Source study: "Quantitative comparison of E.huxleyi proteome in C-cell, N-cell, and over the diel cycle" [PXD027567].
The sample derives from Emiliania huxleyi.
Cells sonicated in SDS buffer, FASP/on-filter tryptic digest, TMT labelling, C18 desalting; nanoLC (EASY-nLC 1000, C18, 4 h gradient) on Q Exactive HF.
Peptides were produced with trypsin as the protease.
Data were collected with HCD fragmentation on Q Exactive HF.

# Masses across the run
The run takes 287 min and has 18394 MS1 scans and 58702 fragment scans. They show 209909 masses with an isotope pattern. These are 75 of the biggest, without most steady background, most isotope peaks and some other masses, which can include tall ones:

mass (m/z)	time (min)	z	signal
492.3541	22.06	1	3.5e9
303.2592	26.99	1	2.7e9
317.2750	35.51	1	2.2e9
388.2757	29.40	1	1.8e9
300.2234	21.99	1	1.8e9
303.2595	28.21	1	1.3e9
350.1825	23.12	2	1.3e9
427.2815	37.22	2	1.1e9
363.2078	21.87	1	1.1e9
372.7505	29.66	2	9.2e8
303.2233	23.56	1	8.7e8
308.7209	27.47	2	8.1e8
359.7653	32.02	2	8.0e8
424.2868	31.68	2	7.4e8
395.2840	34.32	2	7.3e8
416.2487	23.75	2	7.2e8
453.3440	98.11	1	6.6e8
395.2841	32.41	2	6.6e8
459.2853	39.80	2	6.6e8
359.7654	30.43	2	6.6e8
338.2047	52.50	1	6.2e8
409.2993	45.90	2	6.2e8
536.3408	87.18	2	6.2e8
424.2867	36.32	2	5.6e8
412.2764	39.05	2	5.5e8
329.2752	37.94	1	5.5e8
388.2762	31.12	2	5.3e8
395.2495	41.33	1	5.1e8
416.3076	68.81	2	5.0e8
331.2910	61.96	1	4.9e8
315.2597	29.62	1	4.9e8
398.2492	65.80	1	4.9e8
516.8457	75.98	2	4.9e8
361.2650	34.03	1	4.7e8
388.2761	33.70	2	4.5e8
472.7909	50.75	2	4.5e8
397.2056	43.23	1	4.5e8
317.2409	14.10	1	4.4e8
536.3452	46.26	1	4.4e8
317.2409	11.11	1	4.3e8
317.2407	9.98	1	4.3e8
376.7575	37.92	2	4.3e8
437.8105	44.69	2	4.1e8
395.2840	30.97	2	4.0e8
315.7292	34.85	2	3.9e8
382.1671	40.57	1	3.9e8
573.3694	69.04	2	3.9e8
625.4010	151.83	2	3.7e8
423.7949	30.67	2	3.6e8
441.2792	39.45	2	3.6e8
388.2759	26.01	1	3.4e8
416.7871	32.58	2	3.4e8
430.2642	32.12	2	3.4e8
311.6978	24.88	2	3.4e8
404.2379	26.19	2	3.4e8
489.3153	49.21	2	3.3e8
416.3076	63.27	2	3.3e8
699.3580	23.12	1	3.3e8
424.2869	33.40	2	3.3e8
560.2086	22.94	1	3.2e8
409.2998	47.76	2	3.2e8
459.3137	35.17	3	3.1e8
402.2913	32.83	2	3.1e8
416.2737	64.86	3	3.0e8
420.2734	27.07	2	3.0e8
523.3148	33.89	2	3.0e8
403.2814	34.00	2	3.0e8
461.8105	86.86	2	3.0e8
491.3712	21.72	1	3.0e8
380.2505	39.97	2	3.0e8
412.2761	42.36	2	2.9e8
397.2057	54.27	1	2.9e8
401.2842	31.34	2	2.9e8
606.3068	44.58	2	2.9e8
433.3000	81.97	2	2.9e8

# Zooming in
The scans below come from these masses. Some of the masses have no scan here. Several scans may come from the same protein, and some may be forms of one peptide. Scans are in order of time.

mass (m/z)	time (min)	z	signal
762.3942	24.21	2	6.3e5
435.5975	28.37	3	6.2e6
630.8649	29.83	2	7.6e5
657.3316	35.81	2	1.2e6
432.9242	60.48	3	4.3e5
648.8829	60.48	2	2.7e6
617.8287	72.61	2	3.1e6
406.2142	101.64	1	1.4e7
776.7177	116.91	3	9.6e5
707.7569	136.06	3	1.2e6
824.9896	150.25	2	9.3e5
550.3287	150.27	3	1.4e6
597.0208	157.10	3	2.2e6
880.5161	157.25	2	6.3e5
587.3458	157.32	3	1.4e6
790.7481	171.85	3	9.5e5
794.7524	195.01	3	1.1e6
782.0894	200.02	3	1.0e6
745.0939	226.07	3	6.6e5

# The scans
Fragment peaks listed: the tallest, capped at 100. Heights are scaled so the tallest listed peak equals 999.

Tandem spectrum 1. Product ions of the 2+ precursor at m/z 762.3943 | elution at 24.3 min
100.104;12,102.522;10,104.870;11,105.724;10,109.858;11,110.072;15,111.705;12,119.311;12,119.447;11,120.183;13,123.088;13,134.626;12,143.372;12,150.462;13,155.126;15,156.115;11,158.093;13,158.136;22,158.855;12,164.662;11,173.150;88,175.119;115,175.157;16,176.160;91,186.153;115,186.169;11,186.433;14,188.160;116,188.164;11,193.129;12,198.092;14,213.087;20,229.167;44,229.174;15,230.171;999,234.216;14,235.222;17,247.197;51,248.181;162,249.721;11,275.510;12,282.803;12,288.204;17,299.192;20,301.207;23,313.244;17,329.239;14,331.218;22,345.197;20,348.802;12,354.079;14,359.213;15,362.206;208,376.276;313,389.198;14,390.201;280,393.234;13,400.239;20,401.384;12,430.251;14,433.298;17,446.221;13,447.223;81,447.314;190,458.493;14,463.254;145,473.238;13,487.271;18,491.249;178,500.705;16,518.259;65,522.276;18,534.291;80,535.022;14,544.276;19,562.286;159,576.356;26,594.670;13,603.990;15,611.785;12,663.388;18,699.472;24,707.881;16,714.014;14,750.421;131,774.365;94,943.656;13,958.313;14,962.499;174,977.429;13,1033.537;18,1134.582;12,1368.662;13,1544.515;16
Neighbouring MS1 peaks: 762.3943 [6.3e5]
Proposed sequence: [TMT6plex]-C[Carbamidomethyl]TAPDSSEAK[TMT6plex] - 99%
Fragment assignments: 213.087 -> int(PD), 230.171 -> cleaved tag, 362.206 -> a1, 376.276 -> y1, 390.201 -> b1, 447.314 -> y2, 463.254 -> a2, 473.238 -> b2-H2O, 491.249 -> b2, 534.291 -> a3, 544.276 -> b3-H2O, 562.286 -> b3, 576.356 -> y3, 663.388 -> y4, 750.421 -> y5, 774.365 -> b5, 962.499 -> y7, 1033.537 -> y8, 1134.582 -> y9

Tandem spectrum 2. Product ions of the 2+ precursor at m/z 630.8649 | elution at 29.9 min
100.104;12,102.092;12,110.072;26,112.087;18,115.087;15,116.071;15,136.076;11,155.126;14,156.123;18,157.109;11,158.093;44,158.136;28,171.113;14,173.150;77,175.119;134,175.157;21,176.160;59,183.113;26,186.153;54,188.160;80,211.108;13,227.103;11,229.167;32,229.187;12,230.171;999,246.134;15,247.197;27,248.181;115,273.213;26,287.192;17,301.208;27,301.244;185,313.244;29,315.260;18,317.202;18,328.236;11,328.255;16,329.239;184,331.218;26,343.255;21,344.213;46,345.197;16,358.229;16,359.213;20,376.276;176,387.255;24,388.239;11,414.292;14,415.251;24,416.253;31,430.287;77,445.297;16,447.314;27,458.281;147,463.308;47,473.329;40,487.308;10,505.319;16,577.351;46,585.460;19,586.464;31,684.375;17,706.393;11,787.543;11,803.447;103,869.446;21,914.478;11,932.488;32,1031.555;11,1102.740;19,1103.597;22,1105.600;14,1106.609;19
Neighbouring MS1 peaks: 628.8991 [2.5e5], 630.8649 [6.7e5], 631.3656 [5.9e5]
Proposed sequence: [TMT6plex]-VEPENSK[TMT6plex] - 99%
Fragment assignments: 230.171 -> cleaved tag, 301.244 -> a1, 329.239 -> b1, 376.276 -> y1, 430.287 -> a2, 445.297 -> y2-H2O, 458.281 -> b2, 463.308 -> y2, 577.351 -> y3, 684.375 -> b4, 706.393 -> y4, 803.447 -> y5, 914.478 -> y6-H2O, 932.488 -> y6

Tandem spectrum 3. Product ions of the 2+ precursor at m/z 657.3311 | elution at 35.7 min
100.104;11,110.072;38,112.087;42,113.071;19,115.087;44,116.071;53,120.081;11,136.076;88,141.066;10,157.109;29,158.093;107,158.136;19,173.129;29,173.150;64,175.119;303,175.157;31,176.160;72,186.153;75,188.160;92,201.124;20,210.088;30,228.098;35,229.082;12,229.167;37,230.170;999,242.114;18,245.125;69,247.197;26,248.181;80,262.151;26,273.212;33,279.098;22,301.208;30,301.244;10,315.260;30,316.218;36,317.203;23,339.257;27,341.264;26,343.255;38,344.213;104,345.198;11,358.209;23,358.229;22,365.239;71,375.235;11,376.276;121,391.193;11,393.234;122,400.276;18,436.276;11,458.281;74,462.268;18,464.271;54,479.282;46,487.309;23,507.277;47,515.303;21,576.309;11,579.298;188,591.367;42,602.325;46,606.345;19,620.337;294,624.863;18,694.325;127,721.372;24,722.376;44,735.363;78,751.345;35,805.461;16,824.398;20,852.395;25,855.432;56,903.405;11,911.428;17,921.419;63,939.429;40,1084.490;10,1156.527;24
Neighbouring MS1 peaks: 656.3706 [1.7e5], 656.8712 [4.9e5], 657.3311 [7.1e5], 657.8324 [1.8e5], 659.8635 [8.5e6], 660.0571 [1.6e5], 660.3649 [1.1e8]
Proposed sequence: [TMT6plex]-YADDGTSLSR - 99%
Fragment assignments: 112.087 -> imm(R-NH3), 136.076 -> imm(Y), 157.109 -> y1-H2O, 158.093 -> y1-NH3, 175.119 -> y1, 230.170 -> cleaved tag, 245.125 -> y2-NH3, 262.151 -> y2, 358.209 -> y3-NH3, 365.239 -> a1, 375.235 -> y3, 393.234 -> b1, 436.276 -> a2, 462.268 -> y4, 464.271 -> b2, 579.298 -> b3, 602.325 -> y6-H2O, 620.337 -> y6, 694.325 -> b4, 735.363 -> y7, 751.345 -> b5, 824.398 -> a6, 852.395 -> b6, 911.428 -> a7, 921.419 -> y9, 939.429 -> b7

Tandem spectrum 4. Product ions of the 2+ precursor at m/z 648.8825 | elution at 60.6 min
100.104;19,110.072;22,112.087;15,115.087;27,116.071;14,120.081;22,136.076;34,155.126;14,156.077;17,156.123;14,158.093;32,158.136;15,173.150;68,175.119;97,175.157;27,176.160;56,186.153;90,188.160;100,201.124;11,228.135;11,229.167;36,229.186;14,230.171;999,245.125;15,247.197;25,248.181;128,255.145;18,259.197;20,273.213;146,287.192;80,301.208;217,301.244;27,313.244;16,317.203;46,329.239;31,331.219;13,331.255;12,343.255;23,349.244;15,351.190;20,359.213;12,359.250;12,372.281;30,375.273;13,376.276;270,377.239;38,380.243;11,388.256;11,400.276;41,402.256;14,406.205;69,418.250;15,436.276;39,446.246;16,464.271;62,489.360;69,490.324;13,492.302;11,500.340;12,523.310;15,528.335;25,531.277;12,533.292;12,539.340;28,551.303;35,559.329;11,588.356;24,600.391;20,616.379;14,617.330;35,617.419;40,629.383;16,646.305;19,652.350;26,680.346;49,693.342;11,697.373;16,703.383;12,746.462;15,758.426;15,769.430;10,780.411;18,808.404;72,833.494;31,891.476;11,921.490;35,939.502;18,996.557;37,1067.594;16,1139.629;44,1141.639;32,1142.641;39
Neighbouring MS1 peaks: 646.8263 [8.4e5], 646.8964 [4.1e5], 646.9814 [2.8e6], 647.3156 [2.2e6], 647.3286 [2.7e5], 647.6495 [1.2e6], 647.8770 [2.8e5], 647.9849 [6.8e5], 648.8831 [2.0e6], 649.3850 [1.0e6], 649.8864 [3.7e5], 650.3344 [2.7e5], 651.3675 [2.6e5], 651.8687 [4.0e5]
Proposed sequence: [TMT6plex]-AYSEQLK[TMT6plex] - 99%
Fragment assignments: 136.076 -> imm(Y), 230.171 -> cleaved tag, 273.213 -> a1, 301.208 -> b1, 359.250 -> y1-NH3, 376.276 -> y1, 436.276 -> a2, 464.271 -> b2, 489.360 -> y2, 523.310 -> a3, 533.292 -> b3-H2O, 551.303 -> b3, 600.391 -> y3-NH3, 617.419 -> y3, 652.350 -> a4, 680.346 -> b4, 746.462 -> y4, 780.411 -> a5, 808.404 -> b5, 833.494 -> y5, 921.490 -> b6, 996.557 -> y6

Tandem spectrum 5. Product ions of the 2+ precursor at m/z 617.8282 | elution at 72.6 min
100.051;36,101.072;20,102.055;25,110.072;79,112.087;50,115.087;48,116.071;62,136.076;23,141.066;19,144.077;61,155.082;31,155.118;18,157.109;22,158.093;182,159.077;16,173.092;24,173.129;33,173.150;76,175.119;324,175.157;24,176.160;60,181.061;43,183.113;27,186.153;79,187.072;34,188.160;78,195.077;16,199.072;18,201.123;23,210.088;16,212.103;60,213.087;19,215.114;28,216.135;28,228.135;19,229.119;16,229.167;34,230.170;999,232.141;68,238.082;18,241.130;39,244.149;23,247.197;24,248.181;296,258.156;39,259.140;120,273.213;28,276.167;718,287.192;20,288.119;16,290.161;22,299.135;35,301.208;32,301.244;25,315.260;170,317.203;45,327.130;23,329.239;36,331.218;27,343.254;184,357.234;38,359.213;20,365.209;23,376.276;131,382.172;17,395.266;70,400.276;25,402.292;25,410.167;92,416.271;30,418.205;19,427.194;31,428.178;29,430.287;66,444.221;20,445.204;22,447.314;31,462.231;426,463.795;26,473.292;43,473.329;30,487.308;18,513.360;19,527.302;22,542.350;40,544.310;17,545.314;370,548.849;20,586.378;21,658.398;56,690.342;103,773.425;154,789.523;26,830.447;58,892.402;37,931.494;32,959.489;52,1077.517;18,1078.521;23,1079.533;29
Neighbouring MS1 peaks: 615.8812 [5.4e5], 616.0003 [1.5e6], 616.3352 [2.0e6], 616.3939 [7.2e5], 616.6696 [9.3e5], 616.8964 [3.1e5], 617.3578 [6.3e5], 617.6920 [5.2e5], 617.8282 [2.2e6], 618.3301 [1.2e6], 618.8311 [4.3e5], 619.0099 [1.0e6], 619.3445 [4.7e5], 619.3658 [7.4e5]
Proposed sequence: [TMT6plex]-LSDLDGETR - 99%
Fragment assignments: 102.055 -> imm(E), 112.087 -> imm(R-NH3), 157.109 -> y1-H2O, 158.093 -> y1-NH3, 159.077 -> int(GE-CO), 175.119 -> y1, 187.072 -> int(GE), 201.123 -> int(DL-CO), 229.119 -> int(DL), 230.170 -> cleaved tag, 258.156 -> y2-H2O, 259.140 -> y2-NH3, 276.167 -> y2, 288.119 -> int(GET), 315.260 -> a1, 343.254 -> b1, 402.292 -> a2, 430.287 -> b2, 444.221 -> y4-H2O, 445.204 -> y4-NH3, 462.231 -> y4, 527.302 -> b3-H2O, 545.314 -> b3, 658.398 -> b4, 690.342 -> y6, 773.425 -> b5, 830.447 -> b6, 892.402 -> y8, 931.494 -> a7, 959.489 -> b7

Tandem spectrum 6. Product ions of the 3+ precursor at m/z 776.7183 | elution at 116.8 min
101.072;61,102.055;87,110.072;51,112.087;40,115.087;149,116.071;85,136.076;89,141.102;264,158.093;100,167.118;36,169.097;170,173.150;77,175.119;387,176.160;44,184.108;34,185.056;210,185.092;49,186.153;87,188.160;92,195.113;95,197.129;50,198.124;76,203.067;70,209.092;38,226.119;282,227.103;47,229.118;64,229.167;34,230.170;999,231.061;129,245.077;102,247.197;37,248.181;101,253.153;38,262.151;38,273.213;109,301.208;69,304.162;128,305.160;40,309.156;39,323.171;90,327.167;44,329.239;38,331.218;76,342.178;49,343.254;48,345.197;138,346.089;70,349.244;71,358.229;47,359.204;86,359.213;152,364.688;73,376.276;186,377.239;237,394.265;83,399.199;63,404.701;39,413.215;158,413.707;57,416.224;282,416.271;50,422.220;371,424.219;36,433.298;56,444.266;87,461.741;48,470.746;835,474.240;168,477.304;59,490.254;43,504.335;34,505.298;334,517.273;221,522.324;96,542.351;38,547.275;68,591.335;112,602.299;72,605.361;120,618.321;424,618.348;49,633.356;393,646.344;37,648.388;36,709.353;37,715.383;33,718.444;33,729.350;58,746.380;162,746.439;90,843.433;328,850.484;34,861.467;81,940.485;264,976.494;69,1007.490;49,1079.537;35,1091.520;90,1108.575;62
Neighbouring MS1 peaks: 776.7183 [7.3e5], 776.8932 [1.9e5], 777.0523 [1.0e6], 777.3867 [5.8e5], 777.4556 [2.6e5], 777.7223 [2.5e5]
Proposed sequence: [TMT6plex]-FQQLDDDEPAPPQTTGPSR - 99%
Fragment assignments: 101.072 -> imm(Q), 102.055 -> imm(E), 112.087 -> imm(R-NH3), 141.102 -> int(PA-CO), 158.093 -> y1-NH3, 167.118 -> int(PP-CO), 169.097 -> int(PA), 175.119 -> y1, 185.092 -> int(PS), 195.113 -> int(PP), 198.124 -> int(PQ-CO), 203.067 -> int(DD-CO), 209.092 -> int(EP-H2O), 226.119 -> int(PQ), 227.103 -> int(EP), 229.118 -> int(LD), 230.170 -> cleaved tag, 231.061 -> int(DD), 245.077 -> int(DE), 262.151 -> y2, 309.156 -> int(PQT-H2O), 323.171 -> int(PPQ), 327.167 -> int(PQT), 342.178 -> y3-NH3, 346.089 -> int(DDD), 349.244 -> a1, 359.204 -> y3, 364.688 -> y7-H2O 2+, 377.239 -> b1, 399.199 -> y4-NH3, 413.215 -> y8-H2O 2+, 413.707 -> y8-NH3 2+, 416.224 -> y4, 422.220 -> y8 2+, 424.219 -> int(PPQT), 461.741 -> y9-H2O 2+, 470.746 -> y9 2+, 477.304 -> a2, 505.298 -> b2, 517.273 -> y5, 605.361 -> a3, 618.321 -> y6, 633.356 -> b3, 718.444 -> a4, 729.350 -> y7-NH3, 746.380 -> y7, 746.439 -> b4, 843.433 -> y8, 861.467 -> b5, 940.485 -> y9, 976.494 -> b6, 1091.520 -> b7, 1108.575 -> y11
Likely interfering peptide: [TMT6plex]-EDQLEYLEER [z=2] - 304.162 -> y2, 474.240 -> b2, 602.299 -> b3, 709.353 -> y5, 715.383 -> b4, 1007.490 -> b6, 1079.537 -> y8

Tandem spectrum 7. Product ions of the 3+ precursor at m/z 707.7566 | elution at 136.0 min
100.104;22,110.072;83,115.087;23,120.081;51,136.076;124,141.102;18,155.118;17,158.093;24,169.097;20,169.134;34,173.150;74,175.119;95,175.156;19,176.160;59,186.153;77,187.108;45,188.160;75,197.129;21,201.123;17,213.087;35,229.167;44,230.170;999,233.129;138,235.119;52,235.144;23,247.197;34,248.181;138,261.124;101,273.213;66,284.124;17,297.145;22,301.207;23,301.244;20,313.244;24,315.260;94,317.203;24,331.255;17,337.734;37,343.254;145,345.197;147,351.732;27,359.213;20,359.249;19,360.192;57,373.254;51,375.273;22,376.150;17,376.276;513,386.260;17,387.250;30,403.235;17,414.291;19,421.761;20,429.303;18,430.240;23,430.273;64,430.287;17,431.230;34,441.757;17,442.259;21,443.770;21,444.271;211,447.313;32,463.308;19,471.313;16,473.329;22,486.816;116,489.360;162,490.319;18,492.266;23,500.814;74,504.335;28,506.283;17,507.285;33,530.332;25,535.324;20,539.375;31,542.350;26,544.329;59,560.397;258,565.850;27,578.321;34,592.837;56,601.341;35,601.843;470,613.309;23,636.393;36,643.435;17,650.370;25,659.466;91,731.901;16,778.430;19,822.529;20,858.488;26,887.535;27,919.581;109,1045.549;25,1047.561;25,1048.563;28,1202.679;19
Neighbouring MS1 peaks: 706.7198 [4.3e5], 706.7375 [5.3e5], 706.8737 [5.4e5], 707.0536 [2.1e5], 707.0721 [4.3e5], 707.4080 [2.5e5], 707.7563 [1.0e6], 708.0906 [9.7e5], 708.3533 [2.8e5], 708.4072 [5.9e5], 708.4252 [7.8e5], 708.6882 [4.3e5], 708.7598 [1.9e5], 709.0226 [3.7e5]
Proposed sequence: [TMT6plex]-DK[TMT6plex]ANLSDPYVAIK[TMT6plex] - 99%
Fragment assignments: 136.076 -> imm(Y), 230.170 -> cleaved tag, 317.203 -> a1, 345.197 -> b1, 351.732 -> b2 2+, 359.249 -> y1-NH3, 360.192 -> int(PYV), 376.150 -> int(DPY), 376.276 -> y1, 387.250 -> b3 2+, 431.230 -> int(PYVA), 444.271 -> b4 2+, 489.360 -> y2, 500.814 -> b5 2+, 535.324 -> b6-H2O 2+, 544.329 -> b6 2+, 560.397 -> y3, 592.837 -> b7-H2O 2+, 601.843 -> b7 2+, 650.370 -> b8 2+, 659.466 -> y4, 731.901 -> b9 2+, 822.529 -> y5, 887.535 -> b4, 919.581 -> y6, 1202.679 -> b7

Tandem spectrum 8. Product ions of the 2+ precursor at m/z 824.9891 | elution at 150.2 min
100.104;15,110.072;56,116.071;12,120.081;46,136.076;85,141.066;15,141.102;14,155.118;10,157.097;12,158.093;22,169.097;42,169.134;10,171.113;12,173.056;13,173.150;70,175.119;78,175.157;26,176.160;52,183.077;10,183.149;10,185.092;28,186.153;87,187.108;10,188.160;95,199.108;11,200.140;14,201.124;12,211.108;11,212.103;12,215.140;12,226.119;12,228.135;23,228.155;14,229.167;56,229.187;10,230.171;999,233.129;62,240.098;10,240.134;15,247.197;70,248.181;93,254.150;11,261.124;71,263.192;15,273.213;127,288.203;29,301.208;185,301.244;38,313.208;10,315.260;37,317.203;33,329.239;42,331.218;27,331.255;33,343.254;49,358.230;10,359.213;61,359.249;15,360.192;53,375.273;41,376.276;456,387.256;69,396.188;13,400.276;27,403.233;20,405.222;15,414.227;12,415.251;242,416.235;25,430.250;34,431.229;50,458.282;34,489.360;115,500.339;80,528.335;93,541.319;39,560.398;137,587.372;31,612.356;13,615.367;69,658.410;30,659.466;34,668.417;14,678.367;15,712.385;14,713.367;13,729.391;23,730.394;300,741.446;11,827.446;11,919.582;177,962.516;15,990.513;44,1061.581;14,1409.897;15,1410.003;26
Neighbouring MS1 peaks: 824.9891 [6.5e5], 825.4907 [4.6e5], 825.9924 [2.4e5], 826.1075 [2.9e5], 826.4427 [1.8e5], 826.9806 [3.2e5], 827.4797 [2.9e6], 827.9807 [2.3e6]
Compared with scan 7, this peptide measures about 472.28 Da lighter. The peaks in common include scan 7's y1, y2, y3, y4 and y6. Moved by the same mass: that scan's b4 to 415.251 (b2 here), b7 to 730.394 (b5 here).
Proposed sequence: [TMT6plex]-ANLSDPYVAIK[TMT6plex] - 99%
Fragment assignments: 136.076 -> imm(Y), 171.113 -> int(VA), 200.140 -> int(NL-CO), 201.124 -> int(LS), 228.135 -> int(NL), 230.171 -> cleaved tag, 233.129 -> int(PY-CO), 261.124 -> int(PY), 273.213 -> a1, 301.208 -> b1, 359.249 -> y1-NH3, 360.192 -> int(PYV), 376.276 -> y1, 387.256 -> a2, 415.251 -> b2, 431.229 -> int(PYVA), 489.360 -> y2, 500.339 -> a3, 528.335 -> b3, 560.398 -> y3, 587.372 -> a4, 615.367 -> b4, 659.466 -> y4, 712.385 -> b5-H2O, 713.367 -> b5-NH3, 730.394 -> b5, 827.446 -> b6, 919.582 -> y6, 962.516 -> a7, 990.513 -> b7

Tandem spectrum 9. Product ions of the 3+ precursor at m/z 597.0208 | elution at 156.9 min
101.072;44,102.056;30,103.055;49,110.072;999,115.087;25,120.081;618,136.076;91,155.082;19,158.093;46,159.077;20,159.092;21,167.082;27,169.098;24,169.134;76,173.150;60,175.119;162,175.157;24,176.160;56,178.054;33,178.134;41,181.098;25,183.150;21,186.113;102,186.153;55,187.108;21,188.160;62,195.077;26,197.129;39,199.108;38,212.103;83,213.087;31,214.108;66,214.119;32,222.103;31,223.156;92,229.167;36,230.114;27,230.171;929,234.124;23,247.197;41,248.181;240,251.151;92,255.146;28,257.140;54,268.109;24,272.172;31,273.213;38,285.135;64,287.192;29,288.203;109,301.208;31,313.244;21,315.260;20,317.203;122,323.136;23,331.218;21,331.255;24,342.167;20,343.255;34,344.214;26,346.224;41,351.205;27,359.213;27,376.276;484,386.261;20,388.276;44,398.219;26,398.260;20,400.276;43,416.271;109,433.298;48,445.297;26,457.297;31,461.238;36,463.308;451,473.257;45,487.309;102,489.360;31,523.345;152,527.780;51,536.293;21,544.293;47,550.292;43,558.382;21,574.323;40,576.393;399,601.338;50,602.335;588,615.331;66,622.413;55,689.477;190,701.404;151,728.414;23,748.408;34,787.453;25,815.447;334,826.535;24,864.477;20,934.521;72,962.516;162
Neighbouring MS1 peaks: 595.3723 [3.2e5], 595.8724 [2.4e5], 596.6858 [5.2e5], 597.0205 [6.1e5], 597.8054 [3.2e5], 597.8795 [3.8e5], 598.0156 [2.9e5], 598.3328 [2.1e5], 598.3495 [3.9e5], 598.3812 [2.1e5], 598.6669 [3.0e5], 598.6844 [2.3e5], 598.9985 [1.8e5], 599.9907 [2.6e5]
Proposed sequence: [TMT6plex]-SVADVNFHLISK[TMT6plex] selected as M+1 - 99%
Fragment assignments: 110.072 -> imm(H), 120.081 -> imm(F), 214.119 -> int(VN), 223.156 -> y2-H2O 2+, 230.171 -> cleaved tag, 251.151 -> int(HL), 257.140 -> int(FH-CO), 285.135 -> int(FH), 317.203 -> b1, 376.276 -> y1, 388.276 -> a2, 398.219 -> int(FHL), 398.260 -> b2-H2O, 416.271 -> b2, 445.297 -> y2-H2O, 463.308 -> y2, 487.309 -> b3, 550.292 -> b8 2+, 558.382 -> y3-H2O, 576.393 -> y3, 602.335 -> b4, 689.477 -> y4, 701.404 -> b5, 787.453 -> a6, 815.447 -> b6, 826.535 -> y5, 934.521 -> a7, 962.516 -> b7

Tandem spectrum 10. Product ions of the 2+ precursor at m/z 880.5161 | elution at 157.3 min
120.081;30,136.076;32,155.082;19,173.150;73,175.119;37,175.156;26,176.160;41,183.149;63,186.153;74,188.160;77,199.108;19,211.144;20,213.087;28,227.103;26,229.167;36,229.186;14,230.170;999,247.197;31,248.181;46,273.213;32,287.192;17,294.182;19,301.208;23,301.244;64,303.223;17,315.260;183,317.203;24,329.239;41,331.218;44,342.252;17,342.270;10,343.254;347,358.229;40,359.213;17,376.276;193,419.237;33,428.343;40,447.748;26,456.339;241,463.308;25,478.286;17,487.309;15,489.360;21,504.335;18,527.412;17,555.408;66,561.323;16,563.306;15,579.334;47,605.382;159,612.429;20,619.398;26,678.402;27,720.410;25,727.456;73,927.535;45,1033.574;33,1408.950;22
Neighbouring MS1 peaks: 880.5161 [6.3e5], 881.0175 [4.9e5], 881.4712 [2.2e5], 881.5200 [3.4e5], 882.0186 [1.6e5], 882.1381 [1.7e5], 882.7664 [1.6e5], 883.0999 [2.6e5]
Proposed sequence: [TMT6plex]-LLVGDAEIDTQK[TMT6plex] - 99%
Fragment assignments: 230.170 -> cleaved tag, 315.260 -> a1, 343.254 -> b1, 376.276 -> y1, 428.343 -> a2, 456.339 -> b2, 487.309 -> y2-NH3, 504.335 -> y2, 527.412 -> a3, 555.408 -> b3, 605.382 -> y3, 612.429 -> b4, 720.410 -> y4, 727.456 -> b5, 927.535 -> b7, 1033.574 -> y7

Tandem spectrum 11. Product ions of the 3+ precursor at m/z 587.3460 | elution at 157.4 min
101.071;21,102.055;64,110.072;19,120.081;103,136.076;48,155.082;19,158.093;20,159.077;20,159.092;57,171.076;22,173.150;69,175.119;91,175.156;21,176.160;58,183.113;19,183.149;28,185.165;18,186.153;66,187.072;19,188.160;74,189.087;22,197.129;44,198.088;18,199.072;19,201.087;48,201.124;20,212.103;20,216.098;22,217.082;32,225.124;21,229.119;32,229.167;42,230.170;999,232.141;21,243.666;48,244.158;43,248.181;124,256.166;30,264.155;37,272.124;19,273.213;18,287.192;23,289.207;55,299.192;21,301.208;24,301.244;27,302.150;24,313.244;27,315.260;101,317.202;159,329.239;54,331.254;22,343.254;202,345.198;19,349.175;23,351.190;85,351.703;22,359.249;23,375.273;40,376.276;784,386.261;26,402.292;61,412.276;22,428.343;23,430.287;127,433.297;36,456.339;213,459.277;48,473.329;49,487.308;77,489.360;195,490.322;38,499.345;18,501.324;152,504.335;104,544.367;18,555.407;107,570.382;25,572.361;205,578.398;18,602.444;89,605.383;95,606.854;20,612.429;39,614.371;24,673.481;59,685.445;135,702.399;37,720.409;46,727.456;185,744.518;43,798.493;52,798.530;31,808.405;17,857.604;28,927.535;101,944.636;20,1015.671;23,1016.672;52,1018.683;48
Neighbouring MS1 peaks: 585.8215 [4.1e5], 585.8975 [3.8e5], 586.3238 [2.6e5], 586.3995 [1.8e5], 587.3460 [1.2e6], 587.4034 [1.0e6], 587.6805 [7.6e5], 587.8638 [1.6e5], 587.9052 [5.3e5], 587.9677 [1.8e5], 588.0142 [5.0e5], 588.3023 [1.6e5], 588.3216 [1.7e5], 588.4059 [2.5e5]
Same neutral mass as scan 10, at another charge and at about the same time. Recurring here: that scan's b3, b4, b5, b7, y1, y2, y3 and y4.
Proposed sequence: [TMT6plex]-LLVGDAEIDTQK[TMT6plex] - 99%
Fragment assignments: 101.071 -> imm(Q), 102.055 -> imm(E), 230.170 -> cleaved tag, 244.158 -> y2-NH3 2+, 272.124 -> int(VGD), 315.260 -> a1, 343.254 -> b1, 351.703 -> y4-H2O 2+, 359.249 -> y1-NH3, 376.276 -> y1, 428.343 -> a2, 456.339 -> b2, 487.308 -> y2-NH3, 504.335 -> y2, 555.407 -> b3, 605.383 -> y3, 612.429 -> b4, 702.399 -> y4-H2O, 720.409 -> y4, 727.456 -> b5, 798.493 -> b6, 927.535 -> b7

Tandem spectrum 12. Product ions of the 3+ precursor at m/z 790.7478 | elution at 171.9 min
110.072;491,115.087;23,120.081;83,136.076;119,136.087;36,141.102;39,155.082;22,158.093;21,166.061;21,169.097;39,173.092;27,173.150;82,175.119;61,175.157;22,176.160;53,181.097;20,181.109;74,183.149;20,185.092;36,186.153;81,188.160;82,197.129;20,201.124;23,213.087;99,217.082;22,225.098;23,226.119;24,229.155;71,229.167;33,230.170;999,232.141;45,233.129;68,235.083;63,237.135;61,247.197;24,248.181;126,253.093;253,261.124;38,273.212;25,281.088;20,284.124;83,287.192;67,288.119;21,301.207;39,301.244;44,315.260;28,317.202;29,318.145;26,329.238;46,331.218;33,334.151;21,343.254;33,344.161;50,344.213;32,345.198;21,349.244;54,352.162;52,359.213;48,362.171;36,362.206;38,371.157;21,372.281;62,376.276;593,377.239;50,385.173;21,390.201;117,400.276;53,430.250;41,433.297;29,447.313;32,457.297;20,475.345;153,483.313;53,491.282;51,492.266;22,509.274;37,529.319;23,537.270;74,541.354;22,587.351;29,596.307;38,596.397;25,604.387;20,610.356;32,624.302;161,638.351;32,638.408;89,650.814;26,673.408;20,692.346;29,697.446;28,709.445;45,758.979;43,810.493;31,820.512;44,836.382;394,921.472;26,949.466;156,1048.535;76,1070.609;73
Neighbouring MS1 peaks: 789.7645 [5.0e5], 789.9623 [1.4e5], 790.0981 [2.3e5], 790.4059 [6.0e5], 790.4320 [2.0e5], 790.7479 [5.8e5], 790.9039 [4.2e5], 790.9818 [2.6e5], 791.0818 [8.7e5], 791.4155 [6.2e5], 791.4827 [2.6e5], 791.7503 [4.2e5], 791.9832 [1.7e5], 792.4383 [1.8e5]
Proposed sequence: [TMT6plex]-C[Carbamidomethyl]FSPDIVHDPYTAYVK[TMT6plex] - 99%
Fragment assignments: 110.072 -> imm(H), 120.081 -> imm(F), 136.076 -> imm(Y), 230.170 -> cleaved tag, 344.161 -> int(PYT-H2O), 352.162 -> int(VHD), 362.171 -> int(PYT), 362.206 -> a1, 376.276 -> y1, 390.201 -> b1, 475.345 -> y2, 509.274 -> a2, 537.270 -> b2, 596.307 -> a3, 624.302 -> b3, 638.408 -> y3, 650.814 -> b9 2+, 709.445 -> y4, 810.493 -> y5, 836.382 -> b5, 921.472 -> a6, 949.466 -> b6, 1048.535 -> b7, 1070.609 -> y7

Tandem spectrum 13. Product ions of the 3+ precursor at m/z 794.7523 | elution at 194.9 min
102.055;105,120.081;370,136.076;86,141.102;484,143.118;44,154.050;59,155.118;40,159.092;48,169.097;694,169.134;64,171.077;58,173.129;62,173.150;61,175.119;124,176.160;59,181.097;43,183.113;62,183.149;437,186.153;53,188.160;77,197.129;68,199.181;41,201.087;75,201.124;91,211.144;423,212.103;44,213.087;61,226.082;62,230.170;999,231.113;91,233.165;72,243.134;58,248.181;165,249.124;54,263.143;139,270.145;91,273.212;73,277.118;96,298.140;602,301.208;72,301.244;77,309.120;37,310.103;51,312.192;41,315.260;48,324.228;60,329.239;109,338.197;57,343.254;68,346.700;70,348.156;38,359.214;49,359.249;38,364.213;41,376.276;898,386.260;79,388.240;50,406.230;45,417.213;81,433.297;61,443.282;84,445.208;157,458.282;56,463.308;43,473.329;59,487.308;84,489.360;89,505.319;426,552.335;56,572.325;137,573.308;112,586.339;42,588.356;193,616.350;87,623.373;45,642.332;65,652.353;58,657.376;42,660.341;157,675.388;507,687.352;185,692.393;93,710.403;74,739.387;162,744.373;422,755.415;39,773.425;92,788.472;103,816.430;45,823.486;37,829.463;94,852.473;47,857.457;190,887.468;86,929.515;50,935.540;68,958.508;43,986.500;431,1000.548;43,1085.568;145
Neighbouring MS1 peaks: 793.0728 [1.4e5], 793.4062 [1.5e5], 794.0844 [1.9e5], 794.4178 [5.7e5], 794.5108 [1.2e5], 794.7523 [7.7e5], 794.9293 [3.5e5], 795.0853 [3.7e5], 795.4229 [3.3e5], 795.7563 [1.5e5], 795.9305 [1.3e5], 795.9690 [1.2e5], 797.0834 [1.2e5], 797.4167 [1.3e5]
Proposed sequence: [TMT6plex]-VGGEDGIEVPAEFISM[Oxidation]EK[TMT6plex] selected as M+1 - 99%
Fragment assignments: 102.055 -> imm(E), 120.081 -> imm(F), 230.170 -> cleaved tag, 298.140 -> int(PAE), 301.244 -> a1, 329.239 -> b1, 348.156 -> int(AEF), 359.249 -> y1-NH3, 376.276 -> y1, 386.260 -> b2, 443.282 -> b3, 445.208 -> int(PAEF), 487.308 -> y2-H2O, 505.319 -> y2, 572.325 -> b4, 588.356 -> y3-CH4SO, 652.353 -> y3, 675.388 -> y4-CH4SO, 687.352 -> b5, 739.387 -> y4, 744.373 -> b6, 788.472 -> y5-CH4SO, 829.463 -> a7, 852.473 -> y5, 857.457 -> b7, 935.540 -> y6-CH4SO, 958.508 -> a8, 986.500 -> b8, 1085.568 -> b9

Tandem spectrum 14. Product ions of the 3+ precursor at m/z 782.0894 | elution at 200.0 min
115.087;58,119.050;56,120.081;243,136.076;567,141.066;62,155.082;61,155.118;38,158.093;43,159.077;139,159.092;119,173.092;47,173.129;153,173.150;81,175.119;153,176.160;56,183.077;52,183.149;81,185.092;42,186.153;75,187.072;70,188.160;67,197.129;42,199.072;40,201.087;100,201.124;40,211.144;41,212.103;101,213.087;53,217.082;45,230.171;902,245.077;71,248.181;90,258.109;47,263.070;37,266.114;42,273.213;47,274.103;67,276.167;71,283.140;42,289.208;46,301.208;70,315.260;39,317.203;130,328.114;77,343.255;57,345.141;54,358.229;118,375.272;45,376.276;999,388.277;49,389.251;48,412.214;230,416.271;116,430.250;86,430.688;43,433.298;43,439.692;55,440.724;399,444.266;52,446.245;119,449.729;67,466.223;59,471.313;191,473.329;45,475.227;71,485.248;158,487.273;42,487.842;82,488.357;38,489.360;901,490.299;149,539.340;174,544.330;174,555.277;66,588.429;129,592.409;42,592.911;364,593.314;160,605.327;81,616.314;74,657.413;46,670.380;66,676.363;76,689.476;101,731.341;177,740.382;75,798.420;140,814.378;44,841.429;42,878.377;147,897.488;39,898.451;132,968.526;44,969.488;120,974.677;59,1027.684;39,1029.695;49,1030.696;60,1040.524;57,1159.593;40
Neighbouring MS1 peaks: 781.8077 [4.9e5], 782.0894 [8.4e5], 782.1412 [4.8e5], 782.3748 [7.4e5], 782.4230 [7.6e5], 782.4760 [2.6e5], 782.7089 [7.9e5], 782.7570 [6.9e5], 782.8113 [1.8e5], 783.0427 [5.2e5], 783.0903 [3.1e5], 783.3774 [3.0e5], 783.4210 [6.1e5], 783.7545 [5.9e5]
Proposed sequence: [TMT6plex]-TDFFTGAASADAAEATVLK[TMT6plex] - 99%
Fragment assignments: 120.081 -> imm(F), 230.171 -> cleaved tag, 258.109 -> int(ADA), 274.103 -> int(SAD), 345.141 -> int(ASAD), 376.276 -> y1, 446.245 -> b2, 489.360 -> y2, 588.429 -> y3, 593.314 -> b3, 689.476 -> y4, 740.382 -> b4, 841.429 -> b5, 898.451 -> b6, 969.488 -> b7, 1040.524 -> b8
Likely interfering peptide: [TMT6plex]-AEGEDM[Oxidation]YASIDELADTLTR [z=3] - 175.119 -> y1, 276.167 -> y2, 389.251 -> y3, 430.250 -> b2, 487.273 -> b3, 490.299 -> y4, 605.327 -> y5, 616.314 -> b4, 676.363 -> y6, 731.341 -> b5, 878.377 -> b6

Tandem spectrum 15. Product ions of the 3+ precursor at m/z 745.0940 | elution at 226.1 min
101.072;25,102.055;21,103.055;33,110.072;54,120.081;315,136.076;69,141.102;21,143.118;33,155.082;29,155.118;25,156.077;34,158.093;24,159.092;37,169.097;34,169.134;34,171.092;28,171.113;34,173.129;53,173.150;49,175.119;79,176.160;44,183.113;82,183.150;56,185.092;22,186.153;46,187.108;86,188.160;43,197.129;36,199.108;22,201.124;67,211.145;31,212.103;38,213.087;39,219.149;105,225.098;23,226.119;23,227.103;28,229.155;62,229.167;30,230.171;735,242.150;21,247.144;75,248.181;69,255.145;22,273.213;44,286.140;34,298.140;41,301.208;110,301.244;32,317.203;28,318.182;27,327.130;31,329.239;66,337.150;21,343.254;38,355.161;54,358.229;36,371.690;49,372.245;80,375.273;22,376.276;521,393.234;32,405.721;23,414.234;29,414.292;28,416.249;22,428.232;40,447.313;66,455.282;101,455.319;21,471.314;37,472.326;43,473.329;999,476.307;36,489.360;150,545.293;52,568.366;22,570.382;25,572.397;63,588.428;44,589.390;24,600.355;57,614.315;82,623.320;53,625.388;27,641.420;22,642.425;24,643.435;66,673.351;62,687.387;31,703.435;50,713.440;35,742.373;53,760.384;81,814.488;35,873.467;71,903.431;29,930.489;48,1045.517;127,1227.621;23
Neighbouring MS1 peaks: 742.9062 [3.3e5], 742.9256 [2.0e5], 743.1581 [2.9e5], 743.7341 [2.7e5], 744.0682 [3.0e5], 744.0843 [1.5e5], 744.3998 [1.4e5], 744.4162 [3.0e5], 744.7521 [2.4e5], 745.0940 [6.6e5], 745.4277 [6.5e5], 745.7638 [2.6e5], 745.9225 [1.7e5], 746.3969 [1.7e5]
Proposed sequence: [TMT6plex]-WEQSLGDVTVFVAVPK[TMT6plex] - 99%
Fragment assignments: 101.072 -> imm(Q), 102.055 -> imm(E), 120.081 -> imm(F), 159.092 -> imm(W), 230.171 -> cleaved tag, 286.140 -> int(LGD), 318.182 -> int(FVA), 376.276 -> y1, 416.249 -> b1, 455.319 -> y2-H2O, 473.329 -> y2, 545.293 -> b2, 572.397 -> y3, 643.435 -> y4, 673.351 -> b3, 742.373 -> b4-H2O, 760.384 -> b4, 873.467 -> b5, 930.489 -> b6, 1045.517 -> b7, 1227.621 -> b9-H2O

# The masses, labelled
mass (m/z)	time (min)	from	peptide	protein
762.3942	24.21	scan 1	[TMT6plex]-C[Carbamidomethyl]TAPDSSEAK[TMT6plex]	C2 domain-containing protein (R1FHL7)
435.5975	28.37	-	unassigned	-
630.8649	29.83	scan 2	[TMT6plex]-VEPENSK[TMT6plex]	Nuclear migration protein nudC (R1G7C1)
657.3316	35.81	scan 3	[TMT6plex]-YADDGTSLSR	C2 domain-containing protein (R1FHL7)
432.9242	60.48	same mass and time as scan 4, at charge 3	[TMT6plex]-AYSEQLK[TMT6plex]	C2 domain-containing protein (R1FHL7)
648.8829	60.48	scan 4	[TMT6plex]-AYSEQLK[TMT6plex]	C2 domain-containing protein (R1FHL7)
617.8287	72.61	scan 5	[TMT6plex]-LSDLDGETR	Nuclear migration protein nudC (R1G7C1)
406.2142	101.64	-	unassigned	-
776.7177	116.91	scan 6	[TMT6plex]-FQQLDDDEPAPPQTTGPSR	C2 domain-containing protein (R1FHL7)
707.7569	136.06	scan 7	[TMT6plex]-DK[TMT6plex]ANLSDPYVAIK[TMT6plex]	C2 domain-containing protein (R1FHL7)
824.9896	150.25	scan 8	[TMT6plex]-ANLSDPYVAIK[TMT6plex]	C2 domain-containing protein (R1FHL7)
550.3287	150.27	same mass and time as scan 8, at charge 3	[TMT6plex]-ANLSDPYVAIK[TMT6plex]	C2 domain-containing protein (R1FHL7)
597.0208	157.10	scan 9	[TMT6plex]-SVADVNFHLISK[TMT6plex] selected as M+1	C2 domain-containing protein (R1FHL7)
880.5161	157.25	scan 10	[TMT6plex]-LLVGDAEIDTQK[TMT6plex]	Nuclear migration protein nudC (R1G7C1)
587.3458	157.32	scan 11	[TMT6plex]-LLVGDAEIDTQK[TMT6plex]	Nuclear migration protein nudC (R1G7C1)
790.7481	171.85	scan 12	[TMT6plex]-C[Carbamidomethyl]FSPDIVHDPYTAYVK[TMT6plex]	C2 domain-containing protein (R1FHL7)
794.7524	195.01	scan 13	[TMT6plex]-VGGEDGIEVPAEFISM[Oxidation]EK[TMT6plex] selected as M+1	C2 domain-containing protein (R1FHL7)
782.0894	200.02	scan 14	[TMT6plex]-TDFFTGAASADAAEATVLK[TMT6plex]	Nuclear migration protein nudC (R1G7C1)
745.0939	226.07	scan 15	[TMT6plex]-WEQSLGDVTVFVAVPK[TMT6plex]	Nuclear migration protein nudC (R1G7C1)

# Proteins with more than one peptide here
- Scans 1, 3, 4, 6, 7, 8, 9, 12 and 13: 9 peptides of C2 domain-containing protein (EMIHUDRAFT_111026, R1FHL7). These scans cover residues 1224-1235, 1387-1404, 1506-1515, 1597-1612, 1929-1938, 2007-2025, 2053-2059 and 2151-2163 of its 2296 residues.
- Scans 2, 5, 10, 11, 14 and 15: 5 peptides of Nuclear migration protein nudC (EMIHUDRAFT_447450, R1G7C1). These scans cover residues 35-53, 124-139 and 202-229 of its 276 residues.